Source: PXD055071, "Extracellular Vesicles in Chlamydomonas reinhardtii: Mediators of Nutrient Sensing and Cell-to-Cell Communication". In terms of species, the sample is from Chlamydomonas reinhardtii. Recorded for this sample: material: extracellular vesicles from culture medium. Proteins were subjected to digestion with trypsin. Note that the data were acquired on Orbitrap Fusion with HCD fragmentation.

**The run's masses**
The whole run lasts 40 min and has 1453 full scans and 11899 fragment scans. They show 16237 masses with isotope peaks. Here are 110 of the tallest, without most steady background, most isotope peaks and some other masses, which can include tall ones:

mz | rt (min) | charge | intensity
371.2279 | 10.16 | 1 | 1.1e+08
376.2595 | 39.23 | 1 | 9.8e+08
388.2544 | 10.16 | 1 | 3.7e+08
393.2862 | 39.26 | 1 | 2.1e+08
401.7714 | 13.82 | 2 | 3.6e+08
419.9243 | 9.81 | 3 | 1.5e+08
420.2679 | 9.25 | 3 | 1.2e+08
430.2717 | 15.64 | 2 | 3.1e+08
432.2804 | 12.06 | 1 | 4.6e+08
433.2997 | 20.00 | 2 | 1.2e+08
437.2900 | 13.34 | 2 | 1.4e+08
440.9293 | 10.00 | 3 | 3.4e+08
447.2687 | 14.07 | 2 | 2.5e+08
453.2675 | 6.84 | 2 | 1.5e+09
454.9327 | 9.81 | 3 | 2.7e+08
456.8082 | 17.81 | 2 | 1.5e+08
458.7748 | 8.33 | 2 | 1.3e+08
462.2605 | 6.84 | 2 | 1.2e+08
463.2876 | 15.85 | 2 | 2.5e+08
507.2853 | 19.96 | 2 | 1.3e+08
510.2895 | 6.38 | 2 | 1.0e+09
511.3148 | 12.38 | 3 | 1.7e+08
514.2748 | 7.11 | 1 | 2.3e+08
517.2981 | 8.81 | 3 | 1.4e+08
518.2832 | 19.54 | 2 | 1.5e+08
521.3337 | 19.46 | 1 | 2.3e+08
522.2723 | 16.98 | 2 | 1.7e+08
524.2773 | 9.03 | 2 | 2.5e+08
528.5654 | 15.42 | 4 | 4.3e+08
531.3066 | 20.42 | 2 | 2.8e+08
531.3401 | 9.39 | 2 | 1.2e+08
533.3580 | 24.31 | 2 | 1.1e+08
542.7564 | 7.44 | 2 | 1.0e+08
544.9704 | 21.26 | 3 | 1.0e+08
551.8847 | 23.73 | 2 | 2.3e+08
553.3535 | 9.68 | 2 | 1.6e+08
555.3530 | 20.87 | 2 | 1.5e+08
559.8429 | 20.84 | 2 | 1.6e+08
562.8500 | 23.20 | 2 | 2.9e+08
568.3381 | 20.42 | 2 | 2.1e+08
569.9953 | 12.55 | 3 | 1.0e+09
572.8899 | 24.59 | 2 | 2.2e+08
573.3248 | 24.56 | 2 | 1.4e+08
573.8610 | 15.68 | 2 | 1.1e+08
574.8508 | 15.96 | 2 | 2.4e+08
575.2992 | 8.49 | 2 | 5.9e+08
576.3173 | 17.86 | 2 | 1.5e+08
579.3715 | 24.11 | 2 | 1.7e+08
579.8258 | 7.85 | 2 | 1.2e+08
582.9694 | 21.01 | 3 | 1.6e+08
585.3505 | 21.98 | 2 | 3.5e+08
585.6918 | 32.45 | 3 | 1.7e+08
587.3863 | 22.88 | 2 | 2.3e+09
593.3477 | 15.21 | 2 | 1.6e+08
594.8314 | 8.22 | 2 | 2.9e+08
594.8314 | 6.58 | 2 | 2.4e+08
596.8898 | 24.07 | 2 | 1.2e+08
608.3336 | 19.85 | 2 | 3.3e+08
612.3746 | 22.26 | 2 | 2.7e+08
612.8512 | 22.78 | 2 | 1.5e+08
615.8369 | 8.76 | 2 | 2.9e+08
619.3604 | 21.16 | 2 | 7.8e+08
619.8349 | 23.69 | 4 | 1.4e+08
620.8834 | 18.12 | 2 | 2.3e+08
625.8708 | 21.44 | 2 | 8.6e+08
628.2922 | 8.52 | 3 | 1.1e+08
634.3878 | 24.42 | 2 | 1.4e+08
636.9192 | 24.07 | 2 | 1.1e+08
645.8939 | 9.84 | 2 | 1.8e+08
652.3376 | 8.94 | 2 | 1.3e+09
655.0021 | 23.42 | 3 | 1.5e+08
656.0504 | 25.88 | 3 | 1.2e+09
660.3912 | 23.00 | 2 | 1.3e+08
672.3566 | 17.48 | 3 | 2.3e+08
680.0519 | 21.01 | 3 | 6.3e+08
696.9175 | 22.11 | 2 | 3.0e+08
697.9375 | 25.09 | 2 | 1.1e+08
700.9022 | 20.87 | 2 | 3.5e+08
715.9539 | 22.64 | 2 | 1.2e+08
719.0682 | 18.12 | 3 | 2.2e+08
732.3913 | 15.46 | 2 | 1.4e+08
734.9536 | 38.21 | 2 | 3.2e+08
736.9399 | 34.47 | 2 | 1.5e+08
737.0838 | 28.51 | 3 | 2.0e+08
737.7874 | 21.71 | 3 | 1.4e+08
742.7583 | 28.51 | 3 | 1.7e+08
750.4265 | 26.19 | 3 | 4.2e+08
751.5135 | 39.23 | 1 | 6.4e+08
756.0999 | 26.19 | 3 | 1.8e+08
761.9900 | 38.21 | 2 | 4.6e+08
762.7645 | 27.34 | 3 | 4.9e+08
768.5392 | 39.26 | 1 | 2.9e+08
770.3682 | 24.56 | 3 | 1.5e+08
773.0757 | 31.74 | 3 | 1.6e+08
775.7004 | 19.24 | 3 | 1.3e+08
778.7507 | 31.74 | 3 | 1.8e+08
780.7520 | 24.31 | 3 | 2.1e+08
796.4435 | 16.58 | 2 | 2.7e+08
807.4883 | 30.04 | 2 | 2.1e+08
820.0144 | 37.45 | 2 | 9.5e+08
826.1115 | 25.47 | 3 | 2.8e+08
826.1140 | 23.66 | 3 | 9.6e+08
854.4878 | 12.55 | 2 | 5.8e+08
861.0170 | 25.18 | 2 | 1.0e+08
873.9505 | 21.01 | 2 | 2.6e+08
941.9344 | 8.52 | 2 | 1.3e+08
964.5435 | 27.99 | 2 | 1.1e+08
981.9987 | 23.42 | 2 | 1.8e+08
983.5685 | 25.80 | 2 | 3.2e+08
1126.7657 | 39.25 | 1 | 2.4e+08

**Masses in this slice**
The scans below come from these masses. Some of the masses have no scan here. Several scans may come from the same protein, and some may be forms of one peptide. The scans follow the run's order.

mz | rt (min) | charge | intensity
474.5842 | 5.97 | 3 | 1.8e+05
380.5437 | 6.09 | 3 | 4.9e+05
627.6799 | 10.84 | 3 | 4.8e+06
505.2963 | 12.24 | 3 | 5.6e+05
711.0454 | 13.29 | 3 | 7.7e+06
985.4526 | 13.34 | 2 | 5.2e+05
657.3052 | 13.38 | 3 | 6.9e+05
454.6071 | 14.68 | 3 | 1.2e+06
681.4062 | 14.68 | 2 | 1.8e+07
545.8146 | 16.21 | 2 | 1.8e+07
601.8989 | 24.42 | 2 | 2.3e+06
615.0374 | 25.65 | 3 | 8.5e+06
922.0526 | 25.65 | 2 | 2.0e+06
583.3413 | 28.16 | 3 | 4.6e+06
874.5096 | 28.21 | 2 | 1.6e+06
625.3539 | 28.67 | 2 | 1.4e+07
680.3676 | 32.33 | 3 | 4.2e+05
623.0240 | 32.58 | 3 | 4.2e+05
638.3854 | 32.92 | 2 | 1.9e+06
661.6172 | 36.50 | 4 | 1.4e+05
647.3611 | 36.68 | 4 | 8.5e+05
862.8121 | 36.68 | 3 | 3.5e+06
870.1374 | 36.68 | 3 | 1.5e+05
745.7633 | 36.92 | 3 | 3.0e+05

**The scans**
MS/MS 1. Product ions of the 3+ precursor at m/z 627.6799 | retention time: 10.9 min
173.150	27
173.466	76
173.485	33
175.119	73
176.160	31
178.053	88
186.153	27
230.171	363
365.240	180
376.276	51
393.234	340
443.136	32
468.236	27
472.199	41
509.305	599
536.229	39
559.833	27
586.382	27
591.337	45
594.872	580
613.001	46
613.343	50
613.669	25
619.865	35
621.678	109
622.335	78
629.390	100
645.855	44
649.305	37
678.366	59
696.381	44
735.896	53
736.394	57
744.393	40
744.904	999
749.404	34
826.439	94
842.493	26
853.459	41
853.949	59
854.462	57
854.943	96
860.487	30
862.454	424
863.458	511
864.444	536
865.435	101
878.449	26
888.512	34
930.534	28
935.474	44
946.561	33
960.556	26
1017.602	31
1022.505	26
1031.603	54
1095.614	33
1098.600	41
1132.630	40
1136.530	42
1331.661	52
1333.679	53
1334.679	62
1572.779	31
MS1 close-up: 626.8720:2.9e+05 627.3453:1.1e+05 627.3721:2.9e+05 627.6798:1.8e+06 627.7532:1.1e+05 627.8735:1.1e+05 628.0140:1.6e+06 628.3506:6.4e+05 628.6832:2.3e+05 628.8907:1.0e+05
Ion assignments:
175.119 → y_1
230.171 → cleaved tag
365.240 → a_1
393.234 → b_1
509.305 → y_7++
591.337 → b_3
621.678 → prec-H2O+++
629.390 → y_3-NH3
645.855 → y_10++
678.366 → b_4
696.381 → y_11++
735.896 → y_12-H2O++
736.394 → y_12-NH3++
744.904 → y_12++
749.404 → b_5
842.493 → y_5-NH3
853.949 → b_12++
864.444 → b_6
935.474 → b_7
946.561 → y_6
1017.602 → y_7
1022.505 → b_8
1132.630 → y_8
1136.530 → b_9
1331.661 → b_11-H2O
First choice: (tmt)-YPTSADASNVNK(tmt)R
Match confidence: 99%

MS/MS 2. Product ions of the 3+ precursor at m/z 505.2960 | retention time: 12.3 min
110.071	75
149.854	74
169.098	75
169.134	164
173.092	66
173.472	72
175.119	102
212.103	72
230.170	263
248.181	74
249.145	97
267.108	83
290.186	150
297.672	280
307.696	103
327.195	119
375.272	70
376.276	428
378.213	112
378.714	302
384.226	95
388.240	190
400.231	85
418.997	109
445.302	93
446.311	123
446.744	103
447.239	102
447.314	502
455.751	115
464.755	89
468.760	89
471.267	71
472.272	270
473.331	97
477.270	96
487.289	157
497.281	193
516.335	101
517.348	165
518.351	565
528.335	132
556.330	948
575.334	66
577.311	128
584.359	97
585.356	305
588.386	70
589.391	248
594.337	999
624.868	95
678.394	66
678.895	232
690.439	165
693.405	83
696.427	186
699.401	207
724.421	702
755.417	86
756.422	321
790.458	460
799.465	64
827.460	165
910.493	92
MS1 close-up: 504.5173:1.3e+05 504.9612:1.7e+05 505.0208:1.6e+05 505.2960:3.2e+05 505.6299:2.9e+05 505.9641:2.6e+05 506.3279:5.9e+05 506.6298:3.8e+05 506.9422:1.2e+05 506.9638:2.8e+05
Ion assignments:
175.119 → y_1
230.170 → cleaved tag
249.145 → y_4++
297.672 → y_5++
388.240 → b_2
400.231 → y_3
471.267 → y_9-NH3++
497.281 → y_4
528.335 → a_4
556.330 → b_4
577.311 → y_5-NH3
594.337 → y_5
693.405 → y_6
696.427 → a_6
724.421 → b_6
790.458 → y_7
First choice: (tmt)-SAPAPAPVPPPQR
Match confidence: 99%

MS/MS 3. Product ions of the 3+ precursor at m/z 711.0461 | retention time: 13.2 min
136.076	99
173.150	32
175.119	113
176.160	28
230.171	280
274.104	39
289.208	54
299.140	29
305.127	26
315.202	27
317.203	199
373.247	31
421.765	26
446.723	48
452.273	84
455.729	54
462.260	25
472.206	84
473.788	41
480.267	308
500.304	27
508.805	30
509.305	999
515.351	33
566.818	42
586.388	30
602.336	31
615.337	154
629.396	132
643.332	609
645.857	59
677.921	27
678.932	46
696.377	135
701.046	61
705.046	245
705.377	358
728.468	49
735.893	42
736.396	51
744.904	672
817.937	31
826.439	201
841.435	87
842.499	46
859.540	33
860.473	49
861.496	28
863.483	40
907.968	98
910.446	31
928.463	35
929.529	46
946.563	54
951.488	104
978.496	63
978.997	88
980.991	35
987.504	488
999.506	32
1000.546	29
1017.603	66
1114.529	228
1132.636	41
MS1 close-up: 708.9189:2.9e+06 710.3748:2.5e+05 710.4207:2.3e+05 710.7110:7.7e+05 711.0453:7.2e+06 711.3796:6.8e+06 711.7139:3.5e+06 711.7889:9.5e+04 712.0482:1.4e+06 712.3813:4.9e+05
Compared with scan 1, the neutral mass is about 250.10 Da heavier. Shared peaks include scan 1's y_1, y_6, y_7, y_7++, y_8, y_10++, y_11++ and y_12++. Shifted by that mass: scan 1's b_1 to 643.332 (b_3 here), b_3 to 841.435 (b_5 here), b_4 to 928.463 (b_6 here), b_5 to 999.506 (b_7 here), b_6 to 1114.529 (b_8 here).
Ion assignments:
136.076 → immonium Y
175.119 → y_1
230.171 → cleaved tag
274.104 → internal SAD
289.208 → a_1
315.202 → y_3-NH3++
317.203 → b_1
373.247 → y_4++
452.273 → a_2
462.260 → b_2-H2O
472.206 → internal PTSAD
473.788 → y_6++
480.267 → b_2
500.304 → y_7-H2O++
509.305 → y_7++
515.351 → y_2-NH3
566.818 → y_8++
602.336 → y_9++
615.337 → a_3
629.396 → y_3-NH3
643.332 → b_3
645.857 → y_10++
696.377 → y_11++
705.046 → prec-H2O+++
705.377 → prec-NH3+++
728.468 → y_4-NH3
735.893 → y_12-H2O++
736.396 → y_12-NH3++
744.904 → y_12++
826.439 → y_13++
841.435 → b_5
842.499 → y_5-NH3
859.540 → y_5
907.968 → y_14++
910.446 → b_6-H2O
928.463 → b_6
929.529 → y_6-NH3
946.563 → y_6
978.997 → b_14++
999.506 → b_7
1017.603 → y_7
1114.529 → b_8
1132.636 → y_8
First choice: (tmt)-SYYPTSADASNVNK(tmt)R
Match confidence: 99%

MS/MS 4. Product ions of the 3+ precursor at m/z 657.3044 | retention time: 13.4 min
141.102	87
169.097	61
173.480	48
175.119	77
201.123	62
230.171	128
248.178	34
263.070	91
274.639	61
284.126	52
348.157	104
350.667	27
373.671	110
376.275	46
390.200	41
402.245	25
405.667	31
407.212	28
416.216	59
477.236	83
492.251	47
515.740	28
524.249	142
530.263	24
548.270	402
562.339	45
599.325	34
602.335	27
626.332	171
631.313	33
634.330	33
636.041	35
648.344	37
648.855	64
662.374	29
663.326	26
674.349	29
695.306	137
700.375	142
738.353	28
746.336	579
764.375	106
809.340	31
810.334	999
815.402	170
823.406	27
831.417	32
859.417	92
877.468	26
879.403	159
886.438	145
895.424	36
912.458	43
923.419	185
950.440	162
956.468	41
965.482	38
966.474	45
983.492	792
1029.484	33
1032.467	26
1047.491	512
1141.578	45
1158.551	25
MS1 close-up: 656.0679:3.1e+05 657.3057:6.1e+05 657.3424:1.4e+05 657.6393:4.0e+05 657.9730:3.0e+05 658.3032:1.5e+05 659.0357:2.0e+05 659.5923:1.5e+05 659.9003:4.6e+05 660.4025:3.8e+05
Ion assignments:
141.102 → internal PA-CO
169.097 → internal PA
175.119 → y_1
230.171 → cleaved tag
263.070 → internal M(ox)D
284.126 → internal PAD
390.200 → b_1
402.245 → y_3
477.236 → b_2
492.251 → y_9-CH4SO++
515.740 → y_9-NH3++
524.249 → y_9++
530.263 → b_3-H2O
548.270 → b_3
599.325 → y_5-CH4SO
631.313 → b_4-CH4SO
663.326 → y_5
695.306 → b_4
700.375 → y_6-CH4SO
746.336 → b_5-CH4SO
764.375 → y_6
810.334 → b_5
815.402 → y_7-CH4SO
859.417 → b_6-CH4SO
879.403 → y_7
886.438 → y_8-CH4SO
895.424 → a_6
923.419 → b_6
950.440 → y_8
956.468 → b_7-CH4SO
983.492 → y_9-CH4SO
1029.484 → y_9-H2O
1047.491 → y_9
First choice: (tmt)-C(cam)SAM(ox)DIPADTNM(ox)NLR
Match confidence: 99%

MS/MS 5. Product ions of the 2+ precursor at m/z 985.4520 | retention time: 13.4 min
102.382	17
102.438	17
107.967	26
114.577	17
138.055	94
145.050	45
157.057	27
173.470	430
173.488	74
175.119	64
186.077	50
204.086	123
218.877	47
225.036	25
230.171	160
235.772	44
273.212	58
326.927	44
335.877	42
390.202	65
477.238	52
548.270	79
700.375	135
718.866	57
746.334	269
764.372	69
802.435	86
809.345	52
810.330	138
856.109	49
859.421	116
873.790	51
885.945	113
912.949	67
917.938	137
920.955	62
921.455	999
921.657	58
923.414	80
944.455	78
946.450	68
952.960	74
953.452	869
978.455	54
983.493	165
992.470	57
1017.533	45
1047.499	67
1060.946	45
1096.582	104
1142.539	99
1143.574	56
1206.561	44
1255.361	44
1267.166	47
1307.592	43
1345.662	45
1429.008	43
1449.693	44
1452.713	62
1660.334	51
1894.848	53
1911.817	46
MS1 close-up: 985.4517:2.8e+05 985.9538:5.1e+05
Same neutral mass as scan 4, at another charge and at about the same time. Recurring here: scan 4's b_1, b_2, b_3, b_5, b_6, y_1, y_6 and y_9.
Ion assignments:
175.119 → y_1
230.171 → cleaved tag
390.202 → b_1
477.238 → b_2
548.270 → b_3
700.375 → y_6-CH4SO
746.334 → b_5-CH4SO
764.372 → y_6
810.330 → b_5
859.421 → b_6-CH4SO
923.414 → b_6
953.452 → prec-CH4SO++
983.493 → y_9-CH4SO
1047.499 → y_9
1096.582 → y_10-CH4SO
1142.539 → b_9-CH4SO
1307.592 → b_10
First choice: (tmt)-C(cam)SAM(ox)DIPADTNM(ox)NLR
Match confidence: 90%

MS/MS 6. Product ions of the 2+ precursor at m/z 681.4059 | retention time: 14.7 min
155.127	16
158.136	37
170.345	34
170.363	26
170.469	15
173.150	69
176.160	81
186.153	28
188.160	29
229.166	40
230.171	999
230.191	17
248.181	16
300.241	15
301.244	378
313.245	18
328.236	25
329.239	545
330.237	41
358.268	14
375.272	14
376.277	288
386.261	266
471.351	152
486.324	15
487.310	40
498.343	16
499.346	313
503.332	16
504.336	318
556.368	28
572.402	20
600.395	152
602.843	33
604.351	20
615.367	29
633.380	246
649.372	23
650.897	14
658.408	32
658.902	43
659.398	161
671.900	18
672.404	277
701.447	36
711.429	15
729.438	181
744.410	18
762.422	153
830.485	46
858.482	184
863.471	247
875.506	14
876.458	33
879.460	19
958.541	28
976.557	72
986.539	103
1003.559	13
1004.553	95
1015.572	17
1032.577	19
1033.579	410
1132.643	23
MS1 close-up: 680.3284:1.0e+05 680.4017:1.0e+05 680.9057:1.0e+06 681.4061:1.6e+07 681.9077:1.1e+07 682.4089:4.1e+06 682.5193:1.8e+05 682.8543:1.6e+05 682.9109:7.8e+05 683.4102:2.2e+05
Ion assignments:
230.171 → cleaved tag
301.244 → a_1
329.239 → b_1
358.268 → a_2
376.277 → y_1
386.261 → b_2
471.351 → a_3
486.324 → y_2-H2O
487.310 → y_2-NH3
499.346 → b_3
504.336 → y_2
572.402 → a_4
600.395 → b_4
615.367 → y_3-H2O
633.380 → y_3
672.404 → prec-H2O++
701.447 → a_5
711.429 → b_5-H2O
729.438 → b_5
744.410 → y_4-H2O
762.422 → y_4
830.485 → a_6
858.482 → b_6
863.471 → y_5
958.541 → y_6-H2O
976.557 → y_6
986.539 → b_7
1015.572 → y_7-H2O
1033.579 → y_7
First choice: (tmt)-VGLTEEQK(tmt)
Match confidence: 99%

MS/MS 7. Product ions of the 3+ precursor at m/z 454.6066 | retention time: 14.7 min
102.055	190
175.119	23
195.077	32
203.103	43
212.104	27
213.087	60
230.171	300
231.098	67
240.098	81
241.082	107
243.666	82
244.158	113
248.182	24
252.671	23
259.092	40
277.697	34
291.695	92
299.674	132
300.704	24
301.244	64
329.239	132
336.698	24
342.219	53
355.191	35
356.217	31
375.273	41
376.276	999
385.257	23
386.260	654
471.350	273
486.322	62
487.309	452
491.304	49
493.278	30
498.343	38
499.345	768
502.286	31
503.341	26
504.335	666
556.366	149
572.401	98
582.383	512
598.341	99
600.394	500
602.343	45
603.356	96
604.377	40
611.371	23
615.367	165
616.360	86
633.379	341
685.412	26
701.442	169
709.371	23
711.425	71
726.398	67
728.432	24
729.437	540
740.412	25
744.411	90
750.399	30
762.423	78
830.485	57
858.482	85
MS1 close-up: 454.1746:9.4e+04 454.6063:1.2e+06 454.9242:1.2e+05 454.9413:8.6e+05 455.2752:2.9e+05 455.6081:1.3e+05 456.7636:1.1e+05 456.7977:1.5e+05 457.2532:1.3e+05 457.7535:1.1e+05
The same neutral mass as scan 6, in a different charge state and at about the same time. The peaks in common include that scan's b_3, b_4, b_5, b_6, y_1, y_2, y_3 and y_4.
Ion assignments:
102.055 → immonium E
203.103 → internal TE-CO
213.087 → internal TE-H2O
230.171 → cleaved tag
231.098 → internal TE
241.082 → internal EE-H2O
244.158 → y_2-NH3++
252.671 → y_2++
259.092 → internal EE
301.244 → a_1
329.239 → b_1
376.276 → y_1
386.260 → b_2
471.350 → a_3
486.322 → y_2-H2O
487.309 → y_2-NH3
499.345 → b_3
504.335 → y_2
572.401 → a_4
582.383 → b_4-H2O
600.394 → b_4
615.367 → y_3-H2O
633.379 → y_3
701.442 → a_5
711.425 → b_5-H2O
729.437 → b_5
744.411 → y_4-H2O
762.423 → y_4
830.485 → a_6
858.482 → b_6
First choice: (tmt)-VGLTEEQK(tmt)
Match confidence: 99%

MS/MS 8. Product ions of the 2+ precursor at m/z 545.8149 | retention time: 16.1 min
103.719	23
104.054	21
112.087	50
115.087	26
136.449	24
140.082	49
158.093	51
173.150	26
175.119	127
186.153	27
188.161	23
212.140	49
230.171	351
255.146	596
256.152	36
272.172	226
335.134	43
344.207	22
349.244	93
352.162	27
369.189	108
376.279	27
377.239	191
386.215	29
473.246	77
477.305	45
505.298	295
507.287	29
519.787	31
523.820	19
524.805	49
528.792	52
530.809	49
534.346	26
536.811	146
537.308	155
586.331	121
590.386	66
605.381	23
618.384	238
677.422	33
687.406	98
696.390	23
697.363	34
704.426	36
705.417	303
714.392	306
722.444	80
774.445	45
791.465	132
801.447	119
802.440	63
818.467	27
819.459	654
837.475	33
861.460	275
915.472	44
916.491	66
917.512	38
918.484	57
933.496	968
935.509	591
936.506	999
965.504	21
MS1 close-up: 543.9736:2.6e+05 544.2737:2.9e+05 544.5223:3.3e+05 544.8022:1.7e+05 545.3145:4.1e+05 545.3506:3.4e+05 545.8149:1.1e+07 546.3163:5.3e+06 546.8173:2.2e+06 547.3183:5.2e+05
Ion assignments:
112.087 → immonium R-NH3
158.093 → y_1-NH3
175.119 → y_1
230.171 → cleaved tag
255.146 → y_2-NH3
272.172 → y_2
349.244 → a_1
369.189 → y_3-NH3
377.239 → b_1
386.215 → y_3
473.246 → y_4
477.305 → a_2
505.298 → b_2
536.811 → prec-H2O++
537.308 → prec-NH3++
586.331 → y_5
590.386 → a_3
618.384 → b_3
677.422 → a_4
687.406 → b_4-H2O
697.363 → y_6-NH3
705.417 → b_4
714.392 → y_6
791.465 → a_5
801.447 → b_5-H2O
802.440 → b_5-NH3
819.459 → b_5
First choice: (tmt)-FQLSNPR
Match confidence: 99%

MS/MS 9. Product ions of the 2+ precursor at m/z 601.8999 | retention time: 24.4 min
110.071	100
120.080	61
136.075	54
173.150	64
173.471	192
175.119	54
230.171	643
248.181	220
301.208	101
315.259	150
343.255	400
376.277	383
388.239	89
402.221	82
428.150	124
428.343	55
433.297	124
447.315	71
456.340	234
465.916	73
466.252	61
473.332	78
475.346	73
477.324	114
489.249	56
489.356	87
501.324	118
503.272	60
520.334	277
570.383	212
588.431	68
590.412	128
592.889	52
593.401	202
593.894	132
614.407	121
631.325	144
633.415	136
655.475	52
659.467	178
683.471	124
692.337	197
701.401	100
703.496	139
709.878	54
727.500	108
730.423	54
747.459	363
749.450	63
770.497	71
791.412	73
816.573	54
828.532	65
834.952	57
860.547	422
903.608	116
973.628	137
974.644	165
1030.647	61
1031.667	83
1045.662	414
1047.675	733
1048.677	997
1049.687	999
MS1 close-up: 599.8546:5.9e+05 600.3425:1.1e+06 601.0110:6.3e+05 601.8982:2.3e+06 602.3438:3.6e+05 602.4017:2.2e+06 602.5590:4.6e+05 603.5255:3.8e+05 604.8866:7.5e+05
Ion assignments:
230.171 → cleaved tag
315.259 → a_1
343.255 → b_1
376.277 → y_1
428.343 → a_2
433.297 → y_2
456.340 → b_2
520.334 → y_3
570.383 → b_3
592.889 → prec-H2O++
633.415 → y_4
655.475 → a_4
683.471 → b_4
747.459 → y_5
770.497 → b_5
860.547 → y_6
First choice: (tmt)-LINLSGK(tmt)
Match confidence: 99%

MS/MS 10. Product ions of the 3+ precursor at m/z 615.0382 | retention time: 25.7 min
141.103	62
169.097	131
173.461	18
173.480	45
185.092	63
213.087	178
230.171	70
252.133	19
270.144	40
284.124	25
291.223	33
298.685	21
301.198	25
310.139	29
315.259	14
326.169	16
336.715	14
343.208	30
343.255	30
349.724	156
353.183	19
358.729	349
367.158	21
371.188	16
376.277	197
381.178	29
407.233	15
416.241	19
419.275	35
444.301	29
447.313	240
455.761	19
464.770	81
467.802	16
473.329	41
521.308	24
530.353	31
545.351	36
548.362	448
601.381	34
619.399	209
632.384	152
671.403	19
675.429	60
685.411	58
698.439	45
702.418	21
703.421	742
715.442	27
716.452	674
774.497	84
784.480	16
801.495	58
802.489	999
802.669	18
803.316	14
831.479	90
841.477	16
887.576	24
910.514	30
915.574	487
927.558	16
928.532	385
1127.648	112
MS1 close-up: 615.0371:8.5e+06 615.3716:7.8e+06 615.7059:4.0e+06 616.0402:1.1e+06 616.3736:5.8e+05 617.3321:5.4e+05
Ion assignments:
141.103 → internal PA-CO
169.097 → internal PA
185.092 → internal PD-CO
213.087 → internal PD
230.171 → cleaved tag
252.133 → internal PAT-H2O
270.144 → internal PAT
284.124 → internal DPA
301.198 → y_4-H2O++
310.139 → internal PDP
315.259 → a_1
326.169 → internal LPD
343.255 → b_1
349.724 → y_5-H2O++
358.729 → y_5++
376.277 → y_1
381.178 → internal PDPA
407.233 → y_6-H2O++
416.241 → y_6++
444.301 → b_2
447.313 → y_2
455.761 → y_7-H2O++
464.770 → y_7++
521.308 → y_8++
530.353 → y_3-H2O
545.351 → b_3
548.362 → y_3
619.399 → y_4
632.384 → b_4
675.429 → a_5
685.411 → b_5-H2O
698.439 → y_5-H2O
703.421 → b_5
716.452 → y_5
774.497 → a_6
784.480 → b_6-H2O
802.489 → b_6
831.479 → y_6
887.576 → a_7
910.514 → y_7-H2O
915.574 → b_7
928.532 → y_7
1127.648 → b_9
First choice: (tmt)-LTTSAVLPDPATAK(tmt)
Match confidence: 99%

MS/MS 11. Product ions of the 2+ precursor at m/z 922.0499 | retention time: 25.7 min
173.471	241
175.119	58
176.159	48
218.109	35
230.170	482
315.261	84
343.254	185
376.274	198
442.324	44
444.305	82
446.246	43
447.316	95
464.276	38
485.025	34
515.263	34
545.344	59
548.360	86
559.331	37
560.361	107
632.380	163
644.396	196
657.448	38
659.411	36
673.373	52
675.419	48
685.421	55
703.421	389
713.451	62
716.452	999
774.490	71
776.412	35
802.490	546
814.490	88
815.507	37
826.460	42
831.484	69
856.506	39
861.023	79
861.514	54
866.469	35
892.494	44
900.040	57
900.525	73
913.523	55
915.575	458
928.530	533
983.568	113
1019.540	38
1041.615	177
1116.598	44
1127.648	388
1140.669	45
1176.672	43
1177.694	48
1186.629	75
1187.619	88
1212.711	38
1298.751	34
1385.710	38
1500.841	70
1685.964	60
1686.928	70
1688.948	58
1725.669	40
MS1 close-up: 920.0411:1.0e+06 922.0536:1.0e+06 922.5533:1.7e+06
The same neutral mass as scan 10, in a different charge state and at about the same time. The peaks in common include scan 10's b_7, b_9, y_1, y_2, y_3, y_5, y_6 and y_7.
Ion assignments:
230.170 → cleaved tag
315.261 → a_1
343.254 → b_1
376.274 → y_1
444.305 → b_2
447.316 → y_2
545.344 → b_3
548.360 → y_3
632.380 → b_4
685.421 → b_5-H2O
703.421 → b_5
716.452 → y_5
774.490 → a_6
802.490 → b_6
831.484 → y_6
913.523 → prec-NH3++
915.575 → b_7
928.530 → y_7
1041.615 → y_8
1127.648 → b_9
1140.669 → y_9
1298.751 → y_11
1500.841 → y_13
First choice: (tmt)-LTTSAVLPDPATAK(tmt)
Match confidence: 99%

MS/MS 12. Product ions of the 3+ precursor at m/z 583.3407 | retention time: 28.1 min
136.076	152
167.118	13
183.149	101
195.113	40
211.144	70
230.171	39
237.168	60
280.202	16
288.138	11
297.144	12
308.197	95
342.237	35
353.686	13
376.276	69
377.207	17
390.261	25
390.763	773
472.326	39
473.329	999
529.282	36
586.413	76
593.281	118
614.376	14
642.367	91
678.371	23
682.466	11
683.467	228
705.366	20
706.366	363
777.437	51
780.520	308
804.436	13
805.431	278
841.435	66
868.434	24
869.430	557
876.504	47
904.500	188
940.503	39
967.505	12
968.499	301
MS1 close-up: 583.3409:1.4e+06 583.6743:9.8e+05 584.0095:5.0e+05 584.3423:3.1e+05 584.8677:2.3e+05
Ion assignments:
136.076 → immonium Y
167.118 → internal PP-CO
183.149 → internal PI-CO
195.113 → internal PP
211.144 → internal PI
230.171 → cleaved tag
237.168 → y_2++
308.197 → internal PPI
342.237 → y_4++
376.276 → y_1
377.207 → b_1
390.763 → y_5++
473.329 → y_2
529.282 → b_3-CH4SO
586.413 → y_3
593.281 → b_3
642.367 → b_4-CH4SO
678.371 → a_4
683.467 → y_4
706.366 → b_4
780.520 → y_5
805.431 → b_5-CH4SO
841.435 → a_5
869.430 → b_5
904.500 → b_6-CH4SO
940.503 → a_6
968.499 → b_6
First choice: (tmt)-M(ox)SELYVPPIPK(tmt)
Match confidence: 99%

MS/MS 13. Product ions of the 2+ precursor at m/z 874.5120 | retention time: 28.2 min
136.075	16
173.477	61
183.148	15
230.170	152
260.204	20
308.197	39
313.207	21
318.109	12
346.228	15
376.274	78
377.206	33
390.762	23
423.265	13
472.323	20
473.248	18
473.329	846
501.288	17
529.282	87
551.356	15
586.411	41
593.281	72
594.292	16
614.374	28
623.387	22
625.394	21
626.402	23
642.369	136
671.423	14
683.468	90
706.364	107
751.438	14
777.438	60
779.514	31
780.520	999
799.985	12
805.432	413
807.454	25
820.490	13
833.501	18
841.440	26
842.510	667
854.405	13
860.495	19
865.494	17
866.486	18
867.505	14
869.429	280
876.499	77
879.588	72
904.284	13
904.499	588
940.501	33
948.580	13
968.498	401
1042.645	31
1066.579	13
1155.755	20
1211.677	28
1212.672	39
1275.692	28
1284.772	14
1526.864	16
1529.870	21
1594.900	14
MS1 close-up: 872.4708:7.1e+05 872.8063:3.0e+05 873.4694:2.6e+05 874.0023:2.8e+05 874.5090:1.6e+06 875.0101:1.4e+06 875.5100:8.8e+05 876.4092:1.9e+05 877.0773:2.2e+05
The same neutral mass as scan 12, in a different charge state and at about the same time. Recurring here: scan 12's b_5, b_6, y_1, y_2, y_3, y_4, y_5 and y_5++.
Ion assignments:
136.075 → immonium Y
230.170 → cleaved tag
308.197 → internal PPI
376.274 → y_1
377.206 → b_1
390.762 → y_5++
473.329 → y_2
529.282 → b_3-CH4SO
586.411 → y_3
593.281 → b_3
642.369 → b_4-CH4SO
683.468 → y_4
706.364 → b_4
780.520 → y_5
805.432 → b_5-CH4SO
842.510 → prec-CH4SO++
865.494 → prec-H2O++
869.429 → b_5
879.588 → y_6
904.499 → b_6-CH4SO
940.501 → a_6
968.498 → b_6
1042.645 → y_7
1275.692 → b_9
1284.772 → y_9
First choice: (tmt)-M(ox)SELYVPPIPK(tmt)
Match confidence: 99%

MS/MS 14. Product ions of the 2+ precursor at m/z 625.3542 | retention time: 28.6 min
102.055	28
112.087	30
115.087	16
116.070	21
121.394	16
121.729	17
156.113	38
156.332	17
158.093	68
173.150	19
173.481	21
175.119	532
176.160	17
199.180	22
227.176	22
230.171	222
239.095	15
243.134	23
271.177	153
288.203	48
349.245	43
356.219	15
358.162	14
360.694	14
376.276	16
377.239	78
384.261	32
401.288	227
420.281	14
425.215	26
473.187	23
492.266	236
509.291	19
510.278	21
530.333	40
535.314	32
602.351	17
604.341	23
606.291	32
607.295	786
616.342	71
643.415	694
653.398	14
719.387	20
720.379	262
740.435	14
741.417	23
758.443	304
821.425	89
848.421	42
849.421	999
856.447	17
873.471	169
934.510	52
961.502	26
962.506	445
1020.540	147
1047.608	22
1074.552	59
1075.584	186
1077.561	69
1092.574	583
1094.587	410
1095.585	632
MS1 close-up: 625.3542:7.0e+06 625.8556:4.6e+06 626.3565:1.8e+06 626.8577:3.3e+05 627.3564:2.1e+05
Ion assignments:
102.055 → immonium E
112.087 → immonium R-NH3
158.093 → y_1-NH3
175.119 → y_1
199.180 → internal IL-CO
227.176 → internal IL
230.171 → cleaved tag
243.134 → internal IE
271.177 → y_2-NH3
288.203 → y_2
349.245 → a_1
356.219 → internal IEI
358.162 → internal DIE
377.239 → b_1
384.261 → y_3-NH3
401.288 → y_3
473.187 → internal DDIE
492.266 → b_2
530.333 → y_4
607.295 → b_3
643.415 → y_5
720.379 → b_4
740.435 → y_6-H2O
741.417 → y_6-NH3
758.443 → y_6
821.425 → a_5
849.421 → b_5
856.447 → y_7-NH3
873.471 → y_7
934.510 → a_6
962.506 → b_6
1075.584 → b_7
First choice: (tmt)-FDDIEILR
Match confidence: 99%

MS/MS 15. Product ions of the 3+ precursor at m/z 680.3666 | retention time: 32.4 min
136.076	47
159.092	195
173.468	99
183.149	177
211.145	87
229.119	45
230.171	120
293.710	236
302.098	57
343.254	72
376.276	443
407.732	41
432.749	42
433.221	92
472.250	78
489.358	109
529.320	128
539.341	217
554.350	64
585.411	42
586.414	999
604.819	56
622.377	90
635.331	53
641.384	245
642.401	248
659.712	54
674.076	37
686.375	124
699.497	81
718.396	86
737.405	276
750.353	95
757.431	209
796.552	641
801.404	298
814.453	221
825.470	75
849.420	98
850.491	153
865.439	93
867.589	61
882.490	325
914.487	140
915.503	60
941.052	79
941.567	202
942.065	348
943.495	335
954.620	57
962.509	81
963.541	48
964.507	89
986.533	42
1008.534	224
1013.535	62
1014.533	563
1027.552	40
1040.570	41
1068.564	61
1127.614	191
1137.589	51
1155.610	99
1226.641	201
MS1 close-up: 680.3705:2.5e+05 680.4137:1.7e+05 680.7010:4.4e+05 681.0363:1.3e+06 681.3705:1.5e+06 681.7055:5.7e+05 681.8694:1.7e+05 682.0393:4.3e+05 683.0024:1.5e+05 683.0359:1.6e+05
Ion assignments:
136.076 → immonium Y
230.171 → cleaved tag
343.254 → b_1
433.221 → y_3-NH3
635.331 → y_5
718.396 → b_4
750.353 → y_6
849.420 → y_7
865.439 → b_5
962.509 → y_8
964.507 → b_6
First choice: (tmt)-IDPYM(ox)VILVN(deam)GQQFR
Match confidence: 85%

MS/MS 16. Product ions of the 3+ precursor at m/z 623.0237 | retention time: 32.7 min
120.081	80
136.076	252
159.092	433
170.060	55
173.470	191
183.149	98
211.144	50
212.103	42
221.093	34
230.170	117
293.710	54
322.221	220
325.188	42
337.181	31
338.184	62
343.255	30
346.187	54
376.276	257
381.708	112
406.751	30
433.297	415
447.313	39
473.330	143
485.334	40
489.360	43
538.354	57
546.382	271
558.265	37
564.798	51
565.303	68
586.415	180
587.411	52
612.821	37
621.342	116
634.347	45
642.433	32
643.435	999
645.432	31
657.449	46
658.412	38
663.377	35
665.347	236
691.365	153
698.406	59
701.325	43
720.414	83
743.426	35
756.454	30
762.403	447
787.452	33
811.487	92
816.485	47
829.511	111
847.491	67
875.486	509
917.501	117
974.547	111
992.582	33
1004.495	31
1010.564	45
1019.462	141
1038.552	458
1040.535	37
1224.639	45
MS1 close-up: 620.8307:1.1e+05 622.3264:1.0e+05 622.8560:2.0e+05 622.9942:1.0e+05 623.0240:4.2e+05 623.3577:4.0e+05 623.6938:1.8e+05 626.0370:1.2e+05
Ion assignments:
136.076 → immonium Y
159.092 → immonium W
183.149 → internal PL-CO
211.144 → internal PL
230.170 → cleaved tag
322.221 → y_4++
376.276 → y_1
406.751 → y_5-NH3++
433.297 → y_2
546.382 → y_3
643.435 → y_4
691.365 → b_4
698.406 → b_5-CH4SO
762.403 → b_5
811.487 → b_6-CH4SO
829.511 → y_5
847.491 → a_6
875.486 → b_6
974.547 → b_7-CH4SO
992.582 → y_6
1038.552 → b_7
1224.639 → b_8
First choice: (tmt)-QM(ox)SVAIYWPLGK(tmt)
Match confidence: 99%

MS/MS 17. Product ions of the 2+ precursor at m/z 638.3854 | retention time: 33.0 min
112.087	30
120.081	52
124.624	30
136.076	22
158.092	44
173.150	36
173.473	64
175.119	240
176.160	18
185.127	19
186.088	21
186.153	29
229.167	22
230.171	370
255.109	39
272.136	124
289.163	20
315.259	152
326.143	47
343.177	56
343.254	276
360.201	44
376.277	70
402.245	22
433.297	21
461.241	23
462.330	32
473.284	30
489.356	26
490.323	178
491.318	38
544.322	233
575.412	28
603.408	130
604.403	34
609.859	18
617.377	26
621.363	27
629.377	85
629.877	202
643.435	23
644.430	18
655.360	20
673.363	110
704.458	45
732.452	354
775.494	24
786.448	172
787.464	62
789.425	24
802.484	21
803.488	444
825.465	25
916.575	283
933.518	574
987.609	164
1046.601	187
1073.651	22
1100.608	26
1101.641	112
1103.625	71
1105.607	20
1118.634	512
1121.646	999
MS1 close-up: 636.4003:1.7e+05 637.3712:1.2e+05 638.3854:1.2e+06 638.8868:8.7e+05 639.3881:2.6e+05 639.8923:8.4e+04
Ion assignments:
112.087 → immonium R-NH3
120.081 → immonium F
158.092 → y_1-NH3
175.119 → y_1
185.127 → internal AL
186.088 → internal AN
230.171 → cleaved tag
272.136 → y_2-NH3
289.163 → y_2
315.259 → a_1
343.177 → y_3-NH3
343.254 → b_1
360.201 → y_3
461.241 → internal FLEA
462.330 → a_2
473.284 → y_4
490.323 → b_2
544.322 → y_5
575.412 → a_3
603.408 → b_3
629.377 → prec-H2O++
629.877 → prec-NH3++
655.360 → y_6-H2O
673.363 → y_6
704.458 → a_4
732.452 → b_4
775.494 → a_5
786.448 → y_7
803.488 → b_5
916.575 → b_6
933.518 → y_8
987.609 → b_7
First choice: (tmt)-LFLEALANR
Match confidence: 99%

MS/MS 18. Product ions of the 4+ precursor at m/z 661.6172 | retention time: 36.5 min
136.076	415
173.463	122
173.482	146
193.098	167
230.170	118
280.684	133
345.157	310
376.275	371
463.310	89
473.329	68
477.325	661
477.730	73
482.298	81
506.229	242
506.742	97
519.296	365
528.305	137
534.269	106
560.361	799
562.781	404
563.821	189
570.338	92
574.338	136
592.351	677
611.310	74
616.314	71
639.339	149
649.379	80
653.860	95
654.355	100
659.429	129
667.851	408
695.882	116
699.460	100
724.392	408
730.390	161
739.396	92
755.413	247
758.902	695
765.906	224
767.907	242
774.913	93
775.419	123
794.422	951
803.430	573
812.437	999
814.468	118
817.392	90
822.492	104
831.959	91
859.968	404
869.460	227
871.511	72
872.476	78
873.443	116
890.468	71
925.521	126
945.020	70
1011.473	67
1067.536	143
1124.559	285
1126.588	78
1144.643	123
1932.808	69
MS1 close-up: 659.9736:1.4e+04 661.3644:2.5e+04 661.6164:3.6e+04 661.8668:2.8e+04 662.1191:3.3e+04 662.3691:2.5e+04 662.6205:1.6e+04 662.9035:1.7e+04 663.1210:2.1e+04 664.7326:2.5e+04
Ion assignments:
136.076 → immonium Y
230.170 → cleaved tag
376.275 → y_1
477.325 → y_2
482.298 → internal PLLSA
562.781 → b_8++
574.338 → y_3-H2O
592.351 → y_3
611.310 → b_9++
616.314 → b_4
667.851 → b_10++
724.392 → b_11++
755.413 → y_4
758.902 → b_12-H2O++
767.907 → b_12++
794.422 → y_5-H2O
803.430 → b_13++
812.437 → y_5
817.392 → b_6
859.968 → b_14++
925.521 → y_6
945.020 → b_16++
1011.473 → b_7
1124.559 → b_8
First choice: (tmt)-VDGDNSH(cam)LPLLSALLGYDTK(tmt)
Match confidence: 75%

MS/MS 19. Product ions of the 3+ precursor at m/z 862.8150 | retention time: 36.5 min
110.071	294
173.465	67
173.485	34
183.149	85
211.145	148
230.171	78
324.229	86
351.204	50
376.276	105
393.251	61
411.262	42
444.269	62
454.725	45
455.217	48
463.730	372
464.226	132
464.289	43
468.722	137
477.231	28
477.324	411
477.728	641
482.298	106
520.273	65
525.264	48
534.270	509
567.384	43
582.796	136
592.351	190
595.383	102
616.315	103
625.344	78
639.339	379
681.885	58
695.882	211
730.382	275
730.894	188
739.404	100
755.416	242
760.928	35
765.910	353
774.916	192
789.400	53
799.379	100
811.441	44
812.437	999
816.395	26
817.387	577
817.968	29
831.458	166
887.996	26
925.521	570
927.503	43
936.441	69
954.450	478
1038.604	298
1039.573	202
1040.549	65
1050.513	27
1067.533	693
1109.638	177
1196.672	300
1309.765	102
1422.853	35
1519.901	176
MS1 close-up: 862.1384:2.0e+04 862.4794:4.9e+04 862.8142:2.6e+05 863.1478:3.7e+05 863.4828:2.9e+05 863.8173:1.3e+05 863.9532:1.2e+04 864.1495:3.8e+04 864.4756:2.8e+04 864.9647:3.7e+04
Ion assignments:
110.071 → immonium H
183.149 → internal LP-CO
211.145 → internal LP
230.171 → cleaved tag
324.229 → internal LPL
376.276 → y_1
411.262 → internal PLLS
444.269 → b_2
468.722 → b_7-H2O++
477.324 → y_2
477.728 → b_7++
482.298 → internal PLLSA
525.264 → b_8-H2O++
534.270 → b_8++
582.796 → b_9++
592.351 → y_3
595.383 → internal PLLSAL
616.315 → b_4
639.339 → b_10++
695.882 → b_11++
739.404 → b_12++
755.416 → y_4
765.910 → b_13-H2O++
774.916 → b_13++
789.400 → a_6
799.379 → b_6-H2O
812.437 → y_5
817.387 → b_6
831.458 → b_14++
887.996 → b_15++
925.521 → y_6
936.441 → b_7-H2O
954.450 → b_7
1038.604 → y_7
1050.513 → b_8-NH3
1067.533 → b_8
1109.638 → y_8
1196.672 → y_9
1309.765 → y_10
1422.853 → y_11
1519.901 → y_12
First choice: (tmt)-VDGDNSHLPLLSALLGYDTK(tmt)
Match confidence: 99%

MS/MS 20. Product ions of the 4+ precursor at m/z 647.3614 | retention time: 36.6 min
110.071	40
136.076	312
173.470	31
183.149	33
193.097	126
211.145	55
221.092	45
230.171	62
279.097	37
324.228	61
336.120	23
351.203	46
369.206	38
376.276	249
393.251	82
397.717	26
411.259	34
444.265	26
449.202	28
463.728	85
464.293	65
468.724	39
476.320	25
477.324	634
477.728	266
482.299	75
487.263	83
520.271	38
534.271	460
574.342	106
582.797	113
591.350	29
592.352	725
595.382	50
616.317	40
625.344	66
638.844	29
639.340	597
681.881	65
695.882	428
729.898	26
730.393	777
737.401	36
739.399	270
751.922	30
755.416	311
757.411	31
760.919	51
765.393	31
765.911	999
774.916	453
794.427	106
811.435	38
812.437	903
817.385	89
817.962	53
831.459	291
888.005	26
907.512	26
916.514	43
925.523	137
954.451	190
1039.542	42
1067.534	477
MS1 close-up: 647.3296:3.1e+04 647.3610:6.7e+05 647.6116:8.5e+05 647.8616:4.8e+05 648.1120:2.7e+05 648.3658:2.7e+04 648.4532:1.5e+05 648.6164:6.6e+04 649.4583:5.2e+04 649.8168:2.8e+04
Same neutral mass as scan 19, at another charge and at about the same time. Shared peaks include scan 19's b_14++, b_15++, y_1, y_2, y_3, y_4, y_5 and y_6.
Ion assignments:
110.071 → immonium H
136.076 → immonium Y
183.149 → internal LP-CO
193.097 → internal GY-CO
211.145 → internal LP
221.092 → internal GY
230.171 → cleaved tag
279.097 → internal YD
324.228 → internal LPL
336.120 → internal GYD
369.206 → y_4-H2O++
376.276 → y_1
397.717 → y_5-H2O++
411.259 → internal PLLS
444.265 → b_2
449.202 → internal LGYD
468.724 → b_7-H2O++
477.324 → y_2
477.728 → b_7++
482.299 → internal PLLSA
534.271 → b_8++
574.342 → y_3-H2O
582.797 → b_9++
592.352 → y_3
595.382 → internal PLLSAL
616.317 → b_4
639.340 → b_10++
695.882 → b_11++
730.393 → b_12-H2O++
737.401 → y_4-H2O
739.399 → b_12++
755.416 → y_4
765.911 → b_13-H2O++
774.916 → b_13++
794.427 → y_5-H2O
812.437 → y_5
817.385 → b_6
831.459 → b_14++
888.005 → b_15++
907.512 → y_6-H2O
916.514 → b_16++
925.523 → y_6
954.451 → b_7
1039.542 → a_8
1067.534 → b_8
First choice: (tmt)-VDGDNSHLPLLSALLGYDTK(tmt)
Match confidence: 99%

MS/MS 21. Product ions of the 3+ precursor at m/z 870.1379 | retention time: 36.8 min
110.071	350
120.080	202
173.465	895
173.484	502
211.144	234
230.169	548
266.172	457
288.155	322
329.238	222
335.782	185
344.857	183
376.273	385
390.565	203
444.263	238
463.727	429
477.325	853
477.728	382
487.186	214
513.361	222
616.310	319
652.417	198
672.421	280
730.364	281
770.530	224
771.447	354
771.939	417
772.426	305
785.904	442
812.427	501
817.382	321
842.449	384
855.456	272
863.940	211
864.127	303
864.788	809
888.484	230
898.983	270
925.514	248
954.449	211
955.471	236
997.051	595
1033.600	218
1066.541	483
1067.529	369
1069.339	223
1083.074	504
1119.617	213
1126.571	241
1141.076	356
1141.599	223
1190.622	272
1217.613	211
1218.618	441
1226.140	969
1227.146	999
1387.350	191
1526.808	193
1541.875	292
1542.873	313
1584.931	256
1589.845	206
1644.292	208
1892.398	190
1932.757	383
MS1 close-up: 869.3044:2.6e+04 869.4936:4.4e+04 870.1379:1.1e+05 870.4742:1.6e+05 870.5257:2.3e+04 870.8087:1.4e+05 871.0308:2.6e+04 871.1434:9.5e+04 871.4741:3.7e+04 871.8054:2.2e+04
Ion assignments: nothing assigned
First choice: not identified

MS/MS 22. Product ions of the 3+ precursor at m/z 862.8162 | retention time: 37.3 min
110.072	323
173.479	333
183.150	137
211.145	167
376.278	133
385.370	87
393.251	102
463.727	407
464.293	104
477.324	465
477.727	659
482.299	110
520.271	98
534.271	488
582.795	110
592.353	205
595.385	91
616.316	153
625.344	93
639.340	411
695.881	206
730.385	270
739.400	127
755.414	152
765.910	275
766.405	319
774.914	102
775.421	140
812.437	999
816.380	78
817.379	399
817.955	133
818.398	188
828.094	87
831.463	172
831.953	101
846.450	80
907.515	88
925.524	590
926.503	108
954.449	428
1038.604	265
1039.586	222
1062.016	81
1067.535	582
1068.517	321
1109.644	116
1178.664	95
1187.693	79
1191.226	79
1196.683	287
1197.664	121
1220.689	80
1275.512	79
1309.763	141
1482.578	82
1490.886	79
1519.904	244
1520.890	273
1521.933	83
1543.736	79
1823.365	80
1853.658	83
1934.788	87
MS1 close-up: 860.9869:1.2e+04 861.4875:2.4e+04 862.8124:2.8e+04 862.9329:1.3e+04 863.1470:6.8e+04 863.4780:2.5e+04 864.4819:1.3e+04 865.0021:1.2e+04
Same precursor as scan 19. Shared peaks include scan 19's y_4, y_5, y_6, y_7, y_8, y_9, y_10 and y_12.
Ion assignments:
110.072 → immonium H
183.150 → internal LP-CO
211.145 → internal LP
376.278 → y_1
477.324 → y_2
477.727 → b_7++
482.299 → internal PLLSA
534.271 → b_8++
582.795 → b_9++
592.353 → y_3
595.385 → internal PLLSAL
616.316 → b_4
639.340 → b_10++
695.881 → b_11++
730.385 → b_12-H2O++
739.400 → b_12++
755.414 → y_4
765.910 → b_13-H2O++
766.405 → b_13-NH3++
774.914 → b_13++
775.421 → b_13++ isotope
812.437 → y_5
831.463 → b_14++
907.515 → y_6-H2O
925.524 → y_6
954.449 → b_7
1038.604 → y_7
1067.535 → b_8
1109.644 → y_8
1178.664 → y_9-H2O
1196.683 → y_9
1309.763 → y_10
1519.904 → y_12
First choice: (tmt)-VDGDNSHLPLLSALLGYDTK(tmt)
Match confidence: 99%

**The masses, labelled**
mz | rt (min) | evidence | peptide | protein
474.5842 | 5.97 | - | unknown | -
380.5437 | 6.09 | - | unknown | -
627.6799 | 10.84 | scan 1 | (tmt)-YPTSADASNVNK(tmt)R | Uncharacterized protein (A8HWZ6)
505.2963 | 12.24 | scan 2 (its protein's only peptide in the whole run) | (tmt)-SAPAPAPVPPPQR | LMBR1-like membrane protein (A0A2K3DBA5) (rests on one peptide)
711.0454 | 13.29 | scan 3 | (tmt)-SYYPTSADASNVNK(tmt)R | Uncharacterized protein (A8HWZ6)
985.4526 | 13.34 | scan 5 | (tmt)-C(cam)SAM(ox)DIPADTNM(ox)NLR | Hydroxyproline-rich cell wall protein (A0A2K3CSD6)
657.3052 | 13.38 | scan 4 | (tmt)-C(cam)SAM(ox)DIPADTNM(ox)NLR | Hydroxyproline-rich cell wall protein (A0A2K3CSD6)
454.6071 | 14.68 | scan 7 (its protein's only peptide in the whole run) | (tmt)-VGLTEEQK(tmt) | Caltractin (P05434) (rests on one peptide)
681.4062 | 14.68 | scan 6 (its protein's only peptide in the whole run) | (tmt)-VGLTEEQK(tmt) | Caltractin (P05434) (rests on one peptide)
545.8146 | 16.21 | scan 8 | (tmt)-FQLSNPR | Uncharacterized protein (A8JBB0)
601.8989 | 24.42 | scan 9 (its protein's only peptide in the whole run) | (tmt)-LINLSGK(tmt) | psbC (rests on one peptide)
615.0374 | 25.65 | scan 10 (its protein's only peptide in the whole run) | (tmt)-LTTSAVLPDPATAK(tmt) | Uncharacterized protein (A8I528) (rests on one peptide)
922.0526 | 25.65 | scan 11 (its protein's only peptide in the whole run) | (tmt)-LTTSAVLPDPATAK(tmt) | Uncharacterized protein (A8I528) (rests on one peptide)
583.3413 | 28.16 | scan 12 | (tmt)-M(ox)SELYVPPIPK(tmt) | Uncharacterized protein (A8JBB0)
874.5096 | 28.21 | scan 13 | (tmt)-M(ox)SELYVPPIPK(tmt) | Uncharacterized protein (A8JBB0)
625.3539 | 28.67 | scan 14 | (tmt)-FDDIEILR | Uncharacterized protein (A8JBB0)
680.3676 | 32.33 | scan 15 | (tmt)-IDPYM(ox)VILVN(deam)GQQFR | Uncharacterized protein (A8JBB0)
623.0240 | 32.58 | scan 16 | (tmt)-QM(ox)SVAIYWPLGK(tmt) | Hydroxyproline-rich cell wall protein (A0A2K3CSD6)
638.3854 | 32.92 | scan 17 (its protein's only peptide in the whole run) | (tmt)-LFLEALANR | Uncharacterized protein (A0A2K3E4Q3) (rests on one peptide)
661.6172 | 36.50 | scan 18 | (tmt)-VDGDNSH(cam)LPLLSALLGYDTK(tmt) (uncertain) | Hydroxyproline-rich cell wall protein (A0A2K3CSD6), if the peptide is right
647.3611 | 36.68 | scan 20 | (tmt)-VDGDNSHLPLLSALLGYDTK(tmt) | Hydroxyproline-rich cell wall protein (A0A2K3CSD6)
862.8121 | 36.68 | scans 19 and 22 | (tmt)-VDGDNSHLPLLSALLGYDTK(tmt) | Hydroxyproline-rich cell wall protein (A0A2K3CSD6)
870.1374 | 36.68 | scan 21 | unknown | -
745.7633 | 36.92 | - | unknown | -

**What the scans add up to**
- Scans 1 and 3: 2 peptides of Uncharacterized protein (CHLRE_06g264350v5, A8HWZ6). These scans cover residues 61-75 of its 225 residues.
- Scans 4, 5, 16, 19, 20 and 22: 3 peptides of Hydroxyproline-rich cell wall protein (CHLRE_16g693601v5, A0A2K3CSD6). These scans cover residues 114-148 and 190-201 of its 393 residues. Scan 18 may belong here too.
- Scans 8, 12, 13, 14 and 15: 4 peptides of Uncharacterized protein (CHLRE_16g685573v5, A8JBB0). These scans cover residues 27-41, 345-355 and 377-391 of its 403 residues.